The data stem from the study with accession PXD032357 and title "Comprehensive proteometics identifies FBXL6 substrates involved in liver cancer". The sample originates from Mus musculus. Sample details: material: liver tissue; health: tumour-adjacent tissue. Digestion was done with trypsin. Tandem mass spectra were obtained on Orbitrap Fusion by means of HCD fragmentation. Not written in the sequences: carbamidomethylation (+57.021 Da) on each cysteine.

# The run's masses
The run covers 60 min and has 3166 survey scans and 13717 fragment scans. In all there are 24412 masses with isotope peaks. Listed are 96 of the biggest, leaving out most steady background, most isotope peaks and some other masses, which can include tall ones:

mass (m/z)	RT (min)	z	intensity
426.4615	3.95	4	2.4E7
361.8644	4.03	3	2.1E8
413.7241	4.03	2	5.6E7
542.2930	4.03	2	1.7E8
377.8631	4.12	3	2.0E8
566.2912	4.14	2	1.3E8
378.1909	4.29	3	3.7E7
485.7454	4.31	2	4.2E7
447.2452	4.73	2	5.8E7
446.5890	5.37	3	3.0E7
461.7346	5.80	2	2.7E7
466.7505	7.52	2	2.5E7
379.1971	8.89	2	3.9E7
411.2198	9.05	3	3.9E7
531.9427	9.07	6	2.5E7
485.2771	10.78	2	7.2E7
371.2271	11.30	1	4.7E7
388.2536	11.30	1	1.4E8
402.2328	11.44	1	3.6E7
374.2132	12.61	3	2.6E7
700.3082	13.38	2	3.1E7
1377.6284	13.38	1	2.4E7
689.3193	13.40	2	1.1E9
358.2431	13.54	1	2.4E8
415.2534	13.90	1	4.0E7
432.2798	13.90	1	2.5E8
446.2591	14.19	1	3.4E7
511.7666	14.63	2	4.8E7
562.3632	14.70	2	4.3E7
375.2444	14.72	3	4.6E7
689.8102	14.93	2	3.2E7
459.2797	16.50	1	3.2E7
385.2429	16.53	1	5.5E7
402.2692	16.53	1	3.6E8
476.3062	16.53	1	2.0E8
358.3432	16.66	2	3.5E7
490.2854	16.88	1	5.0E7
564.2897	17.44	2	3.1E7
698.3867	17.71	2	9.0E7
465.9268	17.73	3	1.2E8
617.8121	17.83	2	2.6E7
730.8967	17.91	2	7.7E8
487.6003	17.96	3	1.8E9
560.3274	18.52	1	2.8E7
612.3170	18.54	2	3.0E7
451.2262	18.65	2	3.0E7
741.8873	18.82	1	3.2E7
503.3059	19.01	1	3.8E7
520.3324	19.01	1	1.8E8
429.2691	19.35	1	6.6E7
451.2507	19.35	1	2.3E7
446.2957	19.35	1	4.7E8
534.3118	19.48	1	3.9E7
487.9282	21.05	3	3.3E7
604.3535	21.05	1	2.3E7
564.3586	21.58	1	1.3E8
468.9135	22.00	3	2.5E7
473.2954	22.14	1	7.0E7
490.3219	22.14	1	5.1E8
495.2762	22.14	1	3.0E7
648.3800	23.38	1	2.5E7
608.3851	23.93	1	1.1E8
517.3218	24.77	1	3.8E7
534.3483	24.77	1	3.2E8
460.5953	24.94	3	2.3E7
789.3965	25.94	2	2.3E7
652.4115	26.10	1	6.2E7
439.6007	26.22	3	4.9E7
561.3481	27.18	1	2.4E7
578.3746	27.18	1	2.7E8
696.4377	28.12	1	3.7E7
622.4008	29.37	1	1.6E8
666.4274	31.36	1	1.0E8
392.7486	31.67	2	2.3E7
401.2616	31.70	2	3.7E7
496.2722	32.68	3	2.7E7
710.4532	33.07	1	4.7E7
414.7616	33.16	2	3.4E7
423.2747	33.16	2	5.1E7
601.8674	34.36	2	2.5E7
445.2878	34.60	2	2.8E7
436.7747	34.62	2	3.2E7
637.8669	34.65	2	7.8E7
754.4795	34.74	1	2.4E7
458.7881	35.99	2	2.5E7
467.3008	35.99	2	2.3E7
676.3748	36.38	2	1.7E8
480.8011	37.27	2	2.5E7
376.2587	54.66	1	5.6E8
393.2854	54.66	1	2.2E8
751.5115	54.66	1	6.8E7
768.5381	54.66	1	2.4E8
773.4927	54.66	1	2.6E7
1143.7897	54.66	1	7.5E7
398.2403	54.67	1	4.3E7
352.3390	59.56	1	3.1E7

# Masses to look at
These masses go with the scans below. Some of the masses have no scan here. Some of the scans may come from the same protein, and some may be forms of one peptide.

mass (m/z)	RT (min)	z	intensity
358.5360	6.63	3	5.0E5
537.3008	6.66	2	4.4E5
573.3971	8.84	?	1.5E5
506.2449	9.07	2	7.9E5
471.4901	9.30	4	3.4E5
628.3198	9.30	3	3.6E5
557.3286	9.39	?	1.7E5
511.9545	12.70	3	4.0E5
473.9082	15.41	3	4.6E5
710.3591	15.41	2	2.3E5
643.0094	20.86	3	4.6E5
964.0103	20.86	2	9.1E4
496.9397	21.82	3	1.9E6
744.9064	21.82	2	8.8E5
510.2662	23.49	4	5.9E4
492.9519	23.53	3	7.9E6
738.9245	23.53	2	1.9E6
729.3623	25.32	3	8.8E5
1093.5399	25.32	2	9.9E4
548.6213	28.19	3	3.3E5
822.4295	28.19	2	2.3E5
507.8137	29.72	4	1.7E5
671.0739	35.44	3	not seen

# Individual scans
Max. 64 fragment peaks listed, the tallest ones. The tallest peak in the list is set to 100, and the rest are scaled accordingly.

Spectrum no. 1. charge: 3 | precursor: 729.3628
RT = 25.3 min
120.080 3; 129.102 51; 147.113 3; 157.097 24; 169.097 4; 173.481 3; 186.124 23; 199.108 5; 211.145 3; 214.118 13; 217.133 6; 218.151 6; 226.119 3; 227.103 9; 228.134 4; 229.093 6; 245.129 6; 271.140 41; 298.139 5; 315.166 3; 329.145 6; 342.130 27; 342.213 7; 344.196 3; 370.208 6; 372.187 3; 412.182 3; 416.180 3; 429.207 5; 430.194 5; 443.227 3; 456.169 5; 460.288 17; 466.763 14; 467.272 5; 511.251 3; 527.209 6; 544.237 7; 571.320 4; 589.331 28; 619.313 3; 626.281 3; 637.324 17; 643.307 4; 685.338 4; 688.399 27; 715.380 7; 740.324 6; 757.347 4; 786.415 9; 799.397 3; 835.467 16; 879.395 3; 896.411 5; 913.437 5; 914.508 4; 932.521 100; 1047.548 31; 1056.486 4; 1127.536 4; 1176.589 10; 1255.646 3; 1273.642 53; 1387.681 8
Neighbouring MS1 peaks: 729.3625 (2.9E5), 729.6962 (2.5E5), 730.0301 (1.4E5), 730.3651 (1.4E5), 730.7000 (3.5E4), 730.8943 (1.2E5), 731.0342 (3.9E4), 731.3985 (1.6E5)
Marked peaks:
| m/z | ion |
|---|---|
| 120.08 | imm. F |
| 129.10 | a2 |
| 147.11 | y1 |
| 157.10 | b2 |
| 186.12 | int VN-CO |
| 199.11 | int PE-CO |
| 214.12 | int VN |
| 217.13 | int PF-CO |
| 218.15 | y2 |
| 227.10 | int PE |
| 228.13 | int LN |
| 229.09 | int NN |
| 245.13 | int PF |
| 271.14 | b3 |
| 315.17 | int SLN |
| 329.15 | int NVD |
| 342.13 | int PED |
| 342.21 | a4 |
| 344.20 | int PFV |
| 370.21 | b4 |
| 372.19 | int EK(gg) |
| 416.18 | int NVDS |
| 429.21 | int SLNN |
| 430.19 | int DSLN |
| 443.23 | int EK(gg)A |
| 456.17 | int NPED |
| 460.29 | y3 |
| 466.76 | y7(2+) |
| 571.32 | y4-H2O |
| 589.33 | y4 |
| 637.32 | y10(2+) |
| 688.40 | y5 |
| 715.38 | int PFVEK(gg) |
| 786.42 | int PFVEK(gg)A |
| 799.40 | b8 |
| 835.47 | y6 |
| 896.41 | b9-NH3 |
| 913.44 | b9 |
| 914.51 | y7-H2O |
| 932.52 | y7 |
| 1047.55 | y8 |
| 1176.59 | y9 |
| 1273.64 | y10 |
| 1387.68 | y11 |
Best hit: GVNVDSLNNPEDPFVEK(gg)AK
Certainty: very strong
Other contenders: none
From: Cytochrome P450 3A41 (Cyp3a41a, Q9JMA7) (or a close relative)

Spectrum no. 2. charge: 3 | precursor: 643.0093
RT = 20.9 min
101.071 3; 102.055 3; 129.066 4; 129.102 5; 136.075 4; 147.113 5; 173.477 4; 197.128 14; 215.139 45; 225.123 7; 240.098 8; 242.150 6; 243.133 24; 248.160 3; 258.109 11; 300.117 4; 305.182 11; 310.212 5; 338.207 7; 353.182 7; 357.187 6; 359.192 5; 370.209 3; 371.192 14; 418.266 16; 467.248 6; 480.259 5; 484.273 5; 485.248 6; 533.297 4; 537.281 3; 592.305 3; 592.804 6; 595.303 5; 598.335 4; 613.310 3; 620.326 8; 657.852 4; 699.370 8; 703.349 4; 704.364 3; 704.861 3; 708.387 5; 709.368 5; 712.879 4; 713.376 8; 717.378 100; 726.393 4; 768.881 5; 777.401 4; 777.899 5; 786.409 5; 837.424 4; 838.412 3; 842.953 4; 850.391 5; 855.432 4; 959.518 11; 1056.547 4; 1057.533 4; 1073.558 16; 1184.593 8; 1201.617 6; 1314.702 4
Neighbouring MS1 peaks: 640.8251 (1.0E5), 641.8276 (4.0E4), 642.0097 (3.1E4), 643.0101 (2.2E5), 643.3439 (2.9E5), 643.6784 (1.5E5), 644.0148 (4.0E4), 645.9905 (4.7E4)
Marked peaks:
| m/z | ion |
|---|---|
| 101.07 | imm. Q |
| 102.06 | a1 |
| 129.10 | y1-H2O |
| 147.11 | y1 |
| 215.14 | a2 |
| 225.12 | b2-H2O |
| 240.10 | int EQ-H2O |
| 242.15 | int QL |
| 243.13 | b2 |
| 248.16 | y2 |
| 258.11 | int EQ |
| 300.12 | int PSD |
| 305.18 | y3 |
| 338.21 | b3-H2O |
| 353.18 | int IEQ-H2O |
| 357.19 | int NK(gg) |
| 359.19 | y7(2+) |
| 370.21 | int QLQ |
| 371.19 | int IEQ |
| 418.27 | y4 |
| 467.25 | b4-H2O |
| 480.26 | y8(2+) |
| 484.27 | int LIEQ |
| 485.25 | int QNK(gg) |
| 533.30 | y5 |
| 537.28 | y9(2+) |
| 592.31 | y10-H2O(2+) |
| 592.80 | y10-NH3(2+) |
| 595.30 | b5-H2O |
| 598.34 | int LQNK(gg) |
| 613.31 | b5 |
| 620.33 | y6 |
| 657.85 | y11(2+) |
| 699.37 | y7-H2O |
| 708.39 | b6-H2O |
| 709.37 | b6-NH3 |
| 712.88 | y12-H2O(2+) |
| 713.38 | y12-NH3(2+) |
| 717.38 | y7 |
| 726.39 | b6 |
| 777.40 | y13-H2O(2+) |
| 777.90 | y13-NH3(2+) |
| 786.41 | y13(2+) |
| 837.42 | b7-NH3 |
| 842.95 | y14(2+) |
| 959.52 | y8 |
| 1056.55 | y9-NH3 |
| 1073.56 | y9 |
| 1184.59 | y10-NH3 |
| 1201.62 | y10 |
| 1314.70 | y11 |
Best hit: ELIEQLQNK(gg)PSDLGTK
Certainty: very strong
Other contenders: none
From: Stress-induced-phosphoprotein 1 (Stip1, Q60864)

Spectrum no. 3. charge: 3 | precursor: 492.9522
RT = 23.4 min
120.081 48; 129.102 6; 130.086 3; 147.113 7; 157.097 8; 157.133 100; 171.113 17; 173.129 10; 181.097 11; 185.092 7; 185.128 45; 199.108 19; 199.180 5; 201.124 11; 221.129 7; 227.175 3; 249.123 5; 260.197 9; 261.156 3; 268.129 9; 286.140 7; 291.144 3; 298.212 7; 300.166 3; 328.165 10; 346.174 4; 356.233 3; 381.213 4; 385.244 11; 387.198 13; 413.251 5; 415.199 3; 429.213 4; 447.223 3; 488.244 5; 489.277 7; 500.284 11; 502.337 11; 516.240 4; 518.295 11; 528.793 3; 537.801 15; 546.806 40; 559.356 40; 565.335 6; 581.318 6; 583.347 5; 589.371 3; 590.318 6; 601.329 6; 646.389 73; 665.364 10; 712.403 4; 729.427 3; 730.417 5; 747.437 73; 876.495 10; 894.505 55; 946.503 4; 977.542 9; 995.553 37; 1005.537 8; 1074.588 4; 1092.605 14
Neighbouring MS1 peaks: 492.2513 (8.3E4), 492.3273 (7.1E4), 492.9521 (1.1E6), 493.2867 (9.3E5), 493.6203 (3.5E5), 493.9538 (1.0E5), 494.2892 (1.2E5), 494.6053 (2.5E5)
Marked peaks:
| m/z | ion |
|---|---|
| 120.08 | imm. F |
| 129.10 | y1-H2O |
| 130.09 | y1-NH3 |
| 147.11 | y1 |
| 157.10 | int SP-CO |
| 157.13 | a2 |
| 171.11 | int PT-CO |
| 173.13 | int LS-CO |
| 181.10 | int PT-H2O |
| 185.09 | int SP |
| 185.13 | b2 |
| 199.11 | int PT |
| 199.18 | int LL-CO |
| 201.12 | int LS |
| 221.13 | int TF-CO |
| 227.18 | int LL |
| 249.12 | int TF |
| 260.20 | y2 |
| 268.13 | int SPT-H2O |
| 286.14 | int SPT |
| 298.21 | b3 |
| 300.17 | int GK(gg) |
| 328.17 | int PTF-H2O |
| 346.17 | int PTF |
| 385.24 | b4 |
| 387.20 | int SGK(gg) |
| 413.25 | int GK(gg)L |
| 447.22 | int PTFT |
| 488.24 | int TSGK(gg) |
| 489.28 | y8-H2O(2+) |
| 500.28 | int SGK(gg)L |
| 502.34 | y3 |
| 537.80 | y9-H2O(2+) |
| 546.81 | y9(2+) |
| 559.36 | y4 |
| 565.34 | b6-H2O |
| 581.32 | y10-H2O(2+) |
| 583.35 | b6 |
| 590.32 | y10(2+) |
| 646.39 | y5 |
| 712.40 | b7-H2O |
| 729.43 | y6-H2O |
| 730.42 | b7 |
| 747.44 | y6 |
| 876.50 | y7-H2O |
| 894.51 | y7 |
| 977.54 | y8-H2O |
| 995.55 | y8 |
| 1074.59 | y9-H2O |
| 1092.61 | y9 |
Best hit: ALLSPTFTSGK(gg)LK
Certainty: very strong
Other contenders: none
From: Cytochrome P450 3A41 (Cyp3a41a, Q9JMA7) (or a close relative)

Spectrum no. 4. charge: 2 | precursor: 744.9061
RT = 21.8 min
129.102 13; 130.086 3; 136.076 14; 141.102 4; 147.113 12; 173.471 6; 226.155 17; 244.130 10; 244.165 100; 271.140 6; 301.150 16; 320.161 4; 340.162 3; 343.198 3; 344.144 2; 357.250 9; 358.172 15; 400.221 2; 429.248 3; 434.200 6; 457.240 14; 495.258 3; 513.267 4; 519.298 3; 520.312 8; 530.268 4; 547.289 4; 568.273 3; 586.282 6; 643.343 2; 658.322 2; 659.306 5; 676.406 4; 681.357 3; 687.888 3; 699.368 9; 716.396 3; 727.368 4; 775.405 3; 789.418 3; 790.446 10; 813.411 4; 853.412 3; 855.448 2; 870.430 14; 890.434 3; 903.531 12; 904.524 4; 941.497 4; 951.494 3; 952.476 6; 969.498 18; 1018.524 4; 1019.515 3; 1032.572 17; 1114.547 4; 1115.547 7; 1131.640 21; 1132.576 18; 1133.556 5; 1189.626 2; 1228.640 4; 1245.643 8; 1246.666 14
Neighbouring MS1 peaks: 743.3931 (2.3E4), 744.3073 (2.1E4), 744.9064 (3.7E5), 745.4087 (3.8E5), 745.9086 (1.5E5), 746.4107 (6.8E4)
Marked peaks:
| m/z | ion |
|---|---|
| 129.10 | y1-H2O |
| 130.09 | y1-NH3 |
| 136.08 | imm. Y |
| 147.11 | y1 |
| 226.16 | y2-H2O |
| 244.17 | y2 |
| 271.14 | int NGV |
| 320.16 | int GVY |
| 340.16 | b2-H2O |
| 344.14 | int DVE |
| 357.25 | y3 |
| 358.17 | b2 |
| 429.25 | a3 |
| 434.20 | int NGVY |
| 457.24 | b3 |
| 520.31 | y4 |
| 568.27 | b4-H2O |
| 586.28 | b4 |
| 676.41 | y6 |
| 681.36 | b5-H2O |
| 699.37 | b5 |
| 790.45 | y7 |
| 813.41 | b6 |
| 853.41 | b7-NH3 |
| 870.43 | b7 |
| 903.53 | y8 |
| 951.49 | b8-H2O |
| 952.48 | b8-NH3 |
| 969.50 | b8 |
| 1032.57 | y9 |
| 1114.55 | b9-H2O |
| 1131.64 | y10 |
| 1245.64 | b10 |
| 1246.67 | y11 |
Best hit: K(gg)DVELNGVYIPK
Certainty: very strong
Other contenders: none
From: Cytochrome P450 3A41 (Cyp3a41a, Q9JMA7) (or a close relative)

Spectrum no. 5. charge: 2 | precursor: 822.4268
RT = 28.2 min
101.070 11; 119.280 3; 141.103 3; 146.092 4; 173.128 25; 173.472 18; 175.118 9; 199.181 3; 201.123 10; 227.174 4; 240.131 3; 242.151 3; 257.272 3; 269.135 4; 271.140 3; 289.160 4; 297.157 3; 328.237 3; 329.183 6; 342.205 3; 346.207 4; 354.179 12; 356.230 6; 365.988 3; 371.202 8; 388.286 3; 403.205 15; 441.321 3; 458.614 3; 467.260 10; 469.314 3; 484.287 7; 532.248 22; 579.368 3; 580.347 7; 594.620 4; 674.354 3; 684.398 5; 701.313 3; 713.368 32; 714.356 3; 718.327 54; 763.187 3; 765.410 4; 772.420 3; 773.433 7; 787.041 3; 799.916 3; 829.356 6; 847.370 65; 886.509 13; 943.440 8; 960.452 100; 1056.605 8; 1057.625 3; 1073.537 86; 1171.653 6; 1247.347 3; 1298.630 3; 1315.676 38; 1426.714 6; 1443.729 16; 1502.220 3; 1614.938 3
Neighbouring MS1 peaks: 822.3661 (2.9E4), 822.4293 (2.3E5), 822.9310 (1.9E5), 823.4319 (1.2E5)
Marked peaks:
| m/z | ion |
|---|---|
| 101.07 | imm. Q |
| 173.13 | a2 |
| 175.12 | y1 |
| 199.18 | int LL-CO |
| 201.12 | b2 |
| 227.17 | int LL |
| 242.15 | int IQ |
| 289.16 | y2 |
| 328.24 | int K(gg)L-CO |
| 329.18 | b3 |
| 356.23 | int K(gg)L |
| 371.20 | int QK(gg) |
| 403.21 | y3 |
| 469.31 | int K(gg)LL |
| 484.29 | int IQK(gg) |
| 532.25 | y4 |
| 684.40 | b5 |
| 713.37 | y10-H2O(2+) |
| 718.33 | y5 |
| 829.36 | y6-H2O |
| 847.37 | y6 |
| 960.45 | y7 |
| 1073.54 | y8 |
| 1315.68 | y9 |
| 1426.71 | y10-NH3 |
| 1443.73 | y10 |
Best hit: SIQK(gg)LLEWENNR
Certainty: very strong
Other contenders: none
From: Cysteine-rich hydrophobic domain-containing protein 1 (Chic1, Q8CBW7)

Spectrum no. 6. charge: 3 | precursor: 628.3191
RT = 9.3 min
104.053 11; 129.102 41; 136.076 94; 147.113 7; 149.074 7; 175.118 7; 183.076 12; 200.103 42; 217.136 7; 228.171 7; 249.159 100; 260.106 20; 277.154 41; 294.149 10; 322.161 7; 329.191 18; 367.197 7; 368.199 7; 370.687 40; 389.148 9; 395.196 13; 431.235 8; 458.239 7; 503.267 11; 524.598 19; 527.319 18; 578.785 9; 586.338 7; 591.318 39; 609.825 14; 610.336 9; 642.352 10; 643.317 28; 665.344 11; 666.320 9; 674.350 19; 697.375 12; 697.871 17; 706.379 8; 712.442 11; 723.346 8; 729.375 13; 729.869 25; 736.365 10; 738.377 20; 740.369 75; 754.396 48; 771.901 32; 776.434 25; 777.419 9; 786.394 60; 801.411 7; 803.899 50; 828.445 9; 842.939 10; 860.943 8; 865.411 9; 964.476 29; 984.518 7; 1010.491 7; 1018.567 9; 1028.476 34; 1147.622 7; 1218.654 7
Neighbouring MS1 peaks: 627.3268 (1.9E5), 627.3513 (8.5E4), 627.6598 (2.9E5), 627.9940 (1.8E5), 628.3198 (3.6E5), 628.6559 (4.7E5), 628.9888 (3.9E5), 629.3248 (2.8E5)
Marked peaks:
| m/z | ion |
|---|---|
| 104.05 | imm. M |
| 129.10 | y1-H2O |
| 136.08 | imm. Y |
| 147.11 | y1 |
| 249.16 | a2 |
| 260.11 | int MQ |
| 277.15 | b2 |
| 294.15 | y2 |
| 389.15 | int MQE |
| 395.20 | y3 |
| 527.32 | y5-CH4SO |
| 591.32 | y5 |
| 609.83 | y10(2+) |
| 642.35 | y11-CH4SO(2+) |
| 665.34 | y11-H2O(2+) |
| 674.35 | y11(2+) |
| 706.38 | y12-CH4SO(2+) |
| 729.38 | y12-H2O(2+) |
| 729.87 | y12-NH3(2+) |
| 736.37 | b12-NH3(2+) |
| 738.38 | y12(2+) |
| 771.90 | y13-CH4SO(2+) |
| 776.43 | y7 |
| 786.39 | b13-H2O(2+) |
| 803.90 | y13(2+) |
| 1018.57 | y8 |
| 1147.62 | y9 |
| 1218.65 | y10 |
Best hit: YLMQEAEK(gg)GKPVTM(ox)K
Certainty: strong
Other contenders: none
From: Cytochrome P450 3A41 (Cyp3a41a, Q9JMA7)

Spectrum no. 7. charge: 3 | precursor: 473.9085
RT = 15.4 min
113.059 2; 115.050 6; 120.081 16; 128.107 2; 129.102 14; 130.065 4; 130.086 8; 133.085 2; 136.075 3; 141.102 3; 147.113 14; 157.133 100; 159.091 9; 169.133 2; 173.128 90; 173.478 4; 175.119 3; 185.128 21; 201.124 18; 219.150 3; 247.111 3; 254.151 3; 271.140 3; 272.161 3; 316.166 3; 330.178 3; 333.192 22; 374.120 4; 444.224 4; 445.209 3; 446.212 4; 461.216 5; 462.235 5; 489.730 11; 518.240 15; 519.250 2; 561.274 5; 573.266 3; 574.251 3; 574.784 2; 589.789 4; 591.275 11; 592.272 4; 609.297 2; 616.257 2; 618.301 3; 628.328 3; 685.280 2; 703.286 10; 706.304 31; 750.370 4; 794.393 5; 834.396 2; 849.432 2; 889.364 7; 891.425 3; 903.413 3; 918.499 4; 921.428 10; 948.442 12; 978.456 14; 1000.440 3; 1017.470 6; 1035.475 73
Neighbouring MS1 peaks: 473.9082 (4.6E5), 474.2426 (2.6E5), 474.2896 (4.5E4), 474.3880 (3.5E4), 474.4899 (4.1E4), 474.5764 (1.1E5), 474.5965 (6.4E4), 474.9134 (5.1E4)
Marked peaks:
| m/z | ion |
|---|---|
| 129.10 | y1-H2O |
| 130.09 | y1-NH3 |
| 147.11 | y1 |
| 157.13 | a2 |
| 159.09 | imm. W |
| 173.13 | int IS-CO |
| 185.13 | b2 |
| 201.12 | int IS |
| 254.15 | b3-H2O |
| 272.16 | b3 |
| 316.17 | y2-NH3 |
| 330.18 | int SK(gg) |
| 333.19 | y2 |
| 374.12 | int DEE |
| 444.22 | y3-H2O |
| 445.21 | y3-NH3 |
| 462.24 | y3 |
| 518.24 | y7(2+) |
| 573.27 | y4-H2O |
| 574.25 | y4-NH3 |
| 574.78 | y8(2+) |
| 591.28 | y4 |
| 609.30 | y9-H2O(2+) |
| 616.26 | int K(gg)DEE |
| 618.30 | y9(2+) |
| 706.30 | y5 |
| 948.44 | y6 |
| 1017.47 | y7-H2O |
| 1035.48 | y7 |
Best hit: AISISK(gg)DEEWK
Certainty: very strong
Other contenders: none
From: Cytochrome P450 3A41 (Cyp3a41a, Q9JMA7)

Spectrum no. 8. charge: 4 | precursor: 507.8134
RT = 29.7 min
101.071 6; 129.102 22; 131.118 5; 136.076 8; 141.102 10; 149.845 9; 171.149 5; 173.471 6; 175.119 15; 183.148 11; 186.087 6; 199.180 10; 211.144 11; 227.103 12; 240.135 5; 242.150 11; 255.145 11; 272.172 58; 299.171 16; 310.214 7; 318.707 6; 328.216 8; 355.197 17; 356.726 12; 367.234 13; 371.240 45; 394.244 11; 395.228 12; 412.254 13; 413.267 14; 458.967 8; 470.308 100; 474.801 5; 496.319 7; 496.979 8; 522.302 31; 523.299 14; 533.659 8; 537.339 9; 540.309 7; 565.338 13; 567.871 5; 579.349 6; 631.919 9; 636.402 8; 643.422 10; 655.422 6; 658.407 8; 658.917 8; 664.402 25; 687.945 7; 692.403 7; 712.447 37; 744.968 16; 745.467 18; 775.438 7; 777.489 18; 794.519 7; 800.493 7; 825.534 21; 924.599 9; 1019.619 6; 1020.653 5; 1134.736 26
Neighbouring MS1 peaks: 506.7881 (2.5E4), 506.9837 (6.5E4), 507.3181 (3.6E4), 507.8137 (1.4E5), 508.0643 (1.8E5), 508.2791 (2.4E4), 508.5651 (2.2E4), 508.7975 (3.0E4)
Marked peaks:
| m/z | ion |
|---|---|
| 101.07 | a1 |
| 175.12 | y1 |
| 183.15 | int PI-CO |
| 186.09 | b2 |
| 211.14 | int PI |
| 227.10 | int PE |
| 242.15 | int LQ |
| 255.15 | y2-NH3 |
| 272.17 | y2 |
| 299.17 | b3 |
| 310.21 | int PIV |
| 355.20 | int PEK |
| 356.73 | y5(2+) |
| 371.24 | y3 |
| 394.24 | b4-H2O |
| 395.23 | b4-NH3 |
| 412.25 | b4 |
| 413.27 | y6(2+) |
| 470.31 | y4 |
| 496.98 | y12(3+) |
| 522.30 | b5-H2O |
| 540.31 | b5 |
| 565.34 | int PEKPI |
| 567.87 | y9(2+) |
| 631.92 | y10(2+) |
| 664.40 | int PEKPIV |
| 712.45 | y5 |
| 744.97 | y12(2+) |
| 745.47 | y12(2+) isotope |
| 825.53 | y6 |
| 924.60 | y7 |
| 1020.65 | y8-NH3 |
| 1134.74 | y9 |
Best hit: QGLLQPEKPIVLK(gg)VVPR
Certainty: weak
Other contenders: QGILQPEKPIVLK(gg)VVPR [weak]
From: Cytochrome P450 3A41 (Cyp3a41a, Q9JMA7) (or a close relative)

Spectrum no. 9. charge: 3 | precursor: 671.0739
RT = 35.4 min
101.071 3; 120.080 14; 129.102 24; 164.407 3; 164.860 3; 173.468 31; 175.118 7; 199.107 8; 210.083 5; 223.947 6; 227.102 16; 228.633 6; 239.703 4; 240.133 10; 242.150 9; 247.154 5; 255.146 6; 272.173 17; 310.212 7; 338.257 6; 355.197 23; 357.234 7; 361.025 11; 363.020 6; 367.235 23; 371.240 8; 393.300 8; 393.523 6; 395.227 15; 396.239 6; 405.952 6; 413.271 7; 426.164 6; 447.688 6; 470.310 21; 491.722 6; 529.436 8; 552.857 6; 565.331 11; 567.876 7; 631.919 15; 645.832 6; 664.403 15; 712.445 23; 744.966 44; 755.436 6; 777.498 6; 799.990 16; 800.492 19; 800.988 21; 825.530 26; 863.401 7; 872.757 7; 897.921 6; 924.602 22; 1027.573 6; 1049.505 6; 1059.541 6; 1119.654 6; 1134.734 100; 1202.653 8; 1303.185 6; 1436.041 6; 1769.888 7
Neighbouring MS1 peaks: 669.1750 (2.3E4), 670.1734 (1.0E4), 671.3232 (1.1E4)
Marked peaks:
| m/z | ion |
|---|---|
| 101.07 | imm. Q |
| 175.12 | y1 |
| 199.11 | int PE-CO |
| 227.10 | int PE |
| 242.15 | int LQ |
| 255.15 | y2-NH3 |
| 272.17 | y2 |
| 310.21 | int PIV |
| 355.20 | int PEK |
| 367.24 | a4 |
| 371.24 | y3 |
| 395.23 | b4 |
| 413.27 | y6(2+) |
| 470.31 | y4 |
| 565.33 | int PEKPI |
| 567.88 | y9(2+) |
| 631.92 | y10(2+) |
| 664.40 | int PEKPIV |
| 712.45 | y5 |
| 744.97 | y12(2+) |
| 799.99 | y13-H2O(2+) |
| 800.49 | y13-NH3(2+) |
| 800.99 | y13-NH3(2+) isotope |
| 825.53 | y6 |
| 924.60 | y7 |
| 1134.73 | y9 |
Best hit: (pyro)-QGLLQPEKPIVLK(gg)VVPR
Certainty: weak
Other contenders: (pyro)-QGILQPEKPIVLK(gg)VVPR [weak]
From: Cytochrome P450 3A41 (Cyp3a41a, Q9JMA7) (or a close relative)

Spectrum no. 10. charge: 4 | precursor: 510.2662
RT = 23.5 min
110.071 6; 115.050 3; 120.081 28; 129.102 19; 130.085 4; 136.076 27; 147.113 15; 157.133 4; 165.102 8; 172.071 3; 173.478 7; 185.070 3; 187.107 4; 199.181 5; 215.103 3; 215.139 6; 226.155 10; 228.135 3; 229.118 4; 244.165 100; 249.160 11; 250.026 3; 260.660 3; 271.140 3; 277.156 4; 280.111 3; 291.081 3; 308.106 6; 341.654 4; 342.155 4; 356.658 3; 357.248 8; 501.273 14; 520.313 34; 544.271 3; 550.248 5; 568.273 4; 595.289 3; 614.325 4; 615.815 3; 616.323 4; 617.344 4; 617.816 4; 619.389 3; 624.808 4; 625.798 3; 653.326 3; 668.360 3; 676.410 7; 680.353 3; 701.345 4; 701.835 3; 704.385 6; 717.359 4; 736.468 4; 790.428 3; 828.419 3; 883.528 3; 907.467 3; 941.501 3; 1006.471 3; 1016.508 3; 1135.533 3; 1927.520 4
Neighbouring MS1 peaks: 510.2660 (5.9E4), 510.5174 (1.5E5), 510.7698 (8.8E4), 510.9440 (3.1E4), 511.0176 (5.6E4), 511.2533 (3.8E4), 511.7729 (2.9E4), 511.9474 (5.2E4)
Compared with scan 4, this peptide measures about 549.24 Da heavier. Shared peaks include scan 4's y1, y2, y3, y4 and y6. Moved by the same mass: scan 4's b3 to 1006.47 (b6 here), b4 to 1135.53 (b7 here).
Marked peaks:
| m/z | ion |
|---|---|
| 120.08 | imm. F |
| 129.10 | y1-H2O |
| 130.09 | y1-NH3 |
| 136.08 | imm. Y |
| 147.11 | y1 |
| 172.07 | int NG |
| 187.11 | int DV-CO |
| 215.10 | int DV |
| 226.16 | y2-H2O |
| 228.14 | int LN |
| 229.12 | int VE |
| 244.17 | y2 |
| 249.16 | int YI-CO |
| 260.66 | y4(2+) |
| 271.14 | int NGV |
| 277.16 | int YI |
| 280.11 | a2 |
| 308.11 | b2 |
| 357.25 | y3 |
| 520.31 | y4 |
| 550.25 | b3 |
| 568.27 | b7(2+) |
| 619.39 | y5 |
| 624.81 | b8(2+) |
| 676.41 | y6 |
| 701.35 | b10-H2O(2+) |
| 701.84 | b10-NH3(2+) |
| 1006.47 | b6 |
| 1135.53 | b7 |
Best hit: FCK(gg)K(gg)DVELNGVYIPK
Certainty: strong
Other contenders: none
From: Cytochrome P450 3A41 (Cyp3a41a, Q9JMA7)

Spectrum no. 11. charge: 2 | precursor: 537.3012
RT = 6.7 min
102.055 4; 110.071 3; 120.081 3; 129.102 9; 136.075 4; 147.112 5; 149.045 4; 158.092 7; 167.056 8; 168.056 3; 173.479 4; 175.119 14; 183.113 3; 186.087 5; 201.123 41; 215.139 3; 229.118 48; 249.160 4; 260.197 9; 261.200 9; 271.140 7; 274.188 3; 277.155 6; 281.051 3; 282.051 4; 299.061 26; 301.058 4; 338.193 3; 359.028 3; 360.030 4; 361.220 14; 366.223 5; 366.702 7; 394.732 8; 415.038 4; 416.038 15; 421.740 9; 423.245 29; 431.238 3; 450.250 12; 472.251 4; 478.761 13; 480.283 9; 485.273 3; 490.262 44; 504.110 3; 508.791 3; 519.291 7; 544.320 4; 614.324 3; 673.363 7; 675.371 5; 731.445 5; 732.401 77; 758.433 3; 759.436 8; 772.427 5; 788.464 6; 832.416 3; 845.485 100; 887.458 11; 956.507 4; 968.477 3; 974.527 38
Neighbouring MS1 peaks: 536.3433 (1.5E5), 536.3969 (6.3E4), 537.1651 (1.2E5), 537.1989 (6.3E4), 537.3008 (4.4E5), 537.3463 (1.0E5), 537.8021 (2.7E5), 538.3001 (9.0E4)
Marked peaks:
| m/z | ion |
|---|---|
| 102.06 | imm. E |
| 158.09 | y1-NH3 |
| 175.12 | y1 |
| 201.12 | a2 |
| 229.12 | b2 |
| 274.19 | y2 |
| 361.22 | y3 |
| 366.70 | y5(2+) |
| 423.25 | y6(2+) |
| 450.25 | b7(2+) |
| 472.25 | y4-H2O |
| 478.76 | y7-H2O(2+) |
| 485.27 | int EIK(gg) |
| 490.26 | y4 |
| 732.40 | y5 |
| 845.49 | y6 |
| 974.53 | y7 |
Best hit: VEIK(gg)ESVR
Certainty: very strong
Other contenders: none
From: Phosphoribosyl pyrophosphate synthase-associated protein 1 (Prpsap1, Q9D0M1)

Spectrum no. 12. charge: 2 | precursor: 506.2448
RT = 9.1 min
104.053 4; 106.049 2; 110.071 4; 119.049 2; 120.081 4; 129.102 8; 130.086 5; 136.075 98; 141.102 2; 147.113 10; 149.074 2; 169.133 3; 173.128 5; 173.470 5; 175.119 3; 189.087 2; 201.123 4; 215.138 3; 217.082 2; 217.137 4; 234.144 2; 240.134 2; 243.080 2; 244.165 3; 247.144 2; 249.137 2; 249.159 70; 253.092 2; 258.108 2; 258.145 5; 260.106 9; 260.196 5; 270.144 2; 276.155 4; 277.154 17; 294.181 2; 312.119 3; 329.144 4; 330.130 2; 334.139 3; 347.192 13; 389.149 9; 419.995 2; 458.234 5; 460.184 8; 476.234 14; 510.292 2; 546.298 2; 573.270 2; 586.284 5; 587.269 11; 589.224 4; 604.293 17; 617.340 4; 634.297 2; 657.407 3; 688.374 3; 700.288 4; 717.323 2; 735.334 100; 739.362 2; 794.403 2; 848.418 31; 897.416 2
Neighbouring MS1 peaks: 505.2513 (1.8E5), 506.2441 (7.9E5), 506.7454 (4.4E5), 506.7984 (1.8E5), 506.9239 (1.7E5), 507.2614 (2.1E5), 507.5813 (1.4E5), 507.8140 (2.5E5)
Relative to scan 6, this peptide measures about 871.46 Da lighter. Recurring here: that scan's b2 and y1. Moved by the same mass: that scan's y9 to 276.16 (y2 here), y10 to 347.19 (y3 here).
Marked peaks:
| m/z | ion |
|---|---|
| 104.05 | imm. M |
| 129.10 | y1-H2O |
| 130.09 | y1-NH3 |
| 136.08 | imm. Y |
| 147.11 | y1 |
| 249.16 | a2 |
| 258.11 | int QE |
| 258.15 | y2-H2O |
| 260.11 | int MQ |
| 276.16 | y2 |
| 277.15 | b2 |
| 312.12 | int EAE-H2O |
| 329.14 | int QEA |
| 330.13 | int EAE |
| 347.19 | y3 |
| 389.15 | int MQE |
| 460.18 | int MQEA |
| 476.23 | y4 |
| 586.28 | y5-H2O |
| 587.27 | y5-NH3 |
| 604.29 | y5 |
| 717.32 | y6-H2O |
| 735.33 | y6 |
| 848.42 | y7 |
Best hit: YLMQEAEK
Certainty: very strong
Other contenders: none
From: Cytochrome P450 3A41 (Cyp3a41a, Q9JMA7)

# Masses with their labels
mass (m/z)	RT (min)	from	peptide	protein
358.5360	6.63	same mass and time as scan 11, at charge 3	VEIK(gg)ESVR	Prpsap1
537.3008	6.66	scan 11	VEIK(gg)ESVR	Prpsap1
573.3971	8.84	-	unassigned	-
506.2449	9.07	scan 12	YLMQEAEK	Cyp3a41a
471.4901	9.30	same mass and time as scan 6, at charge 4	YLMQEAEK(gg)GKPVTM(ox)K	Cyp3a41a
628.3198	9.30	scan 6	YLMQEAEK(gg)GKPVTM(ox)K	Cyp3a41a
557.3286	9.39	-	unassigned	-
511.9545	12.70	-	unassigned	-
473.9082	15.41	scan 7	AISISK(gg)DEEWK	Cyp3a41a
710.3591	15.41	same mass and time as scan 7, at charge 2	AISISK(gg)DEEWK	Cyp3a41a
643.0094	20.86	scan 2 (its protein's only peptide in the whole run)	ELIEQLQNK(gg)PSDLGTK	Stip1 (rests on one peptide)
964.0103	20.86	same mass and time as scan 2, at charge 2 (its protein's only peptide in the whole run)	ELIEQLQNK(gg)PSDLGTK	Stip1 (rests on one peptide)
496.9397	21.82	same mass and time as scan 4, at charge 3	K(gg)DVELNGVYIPK	Cyp3a41a (or a close relative)
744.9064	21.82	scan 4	K(gg)DVELNGVYIPK	Cyp3a41a (or a close relative)
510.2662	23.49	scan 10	FCK(gg)K(gg)DVELNGVYIPK	Cyp3a41a
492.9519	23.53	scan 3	ALLSPTFTSGK(gg)LK	Cyp3a41a (or a close relative)
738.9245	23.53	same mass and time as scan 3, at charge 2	ALLSPTFTSGK(gg)LK	Cyp3a41a (or a close relative)
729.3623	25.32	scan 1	GVNVDSLNNPEDPFVEK(gg)AK	Cyp3a41a (or a close relative)
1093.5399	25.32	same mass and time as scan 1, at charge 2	GVNVDSLNNPEDPFVEK(gg)AK	Cyp3a41a (or a close relative)
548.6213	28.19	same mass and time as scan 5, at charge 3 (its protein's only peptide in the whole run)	SIQK(gg)LLEWENNR	Chic1 (rests on one peptide)
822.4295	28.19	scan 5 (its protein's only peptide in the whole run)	SIQK(gg)LLEWENNR	Chic1 (rests on one peptide)
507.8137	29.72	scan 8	QGLLQPEKPIVLK(gg)VVPR (I or L uncertain)	Cyp3a41a (or a close relative)
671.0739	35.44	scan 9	(pyro)-QGLLQPEKPIVLK(gg)VVPR (I or L uncertain)	Cyp3a41a (or a close relative)

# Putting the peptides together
- Scans 1, 3, 4, 6, 7, 8, 9, 10 and 12: 8 peptides of Cytochrome P450 3A41 (Cyp3a41a, Q9JMA7). These scans cover residues 117-127, 131-143, 159-173, 190-208, 377-391 and 481-497 of its 504 residues. 4 of the peptides could also come from a close relative.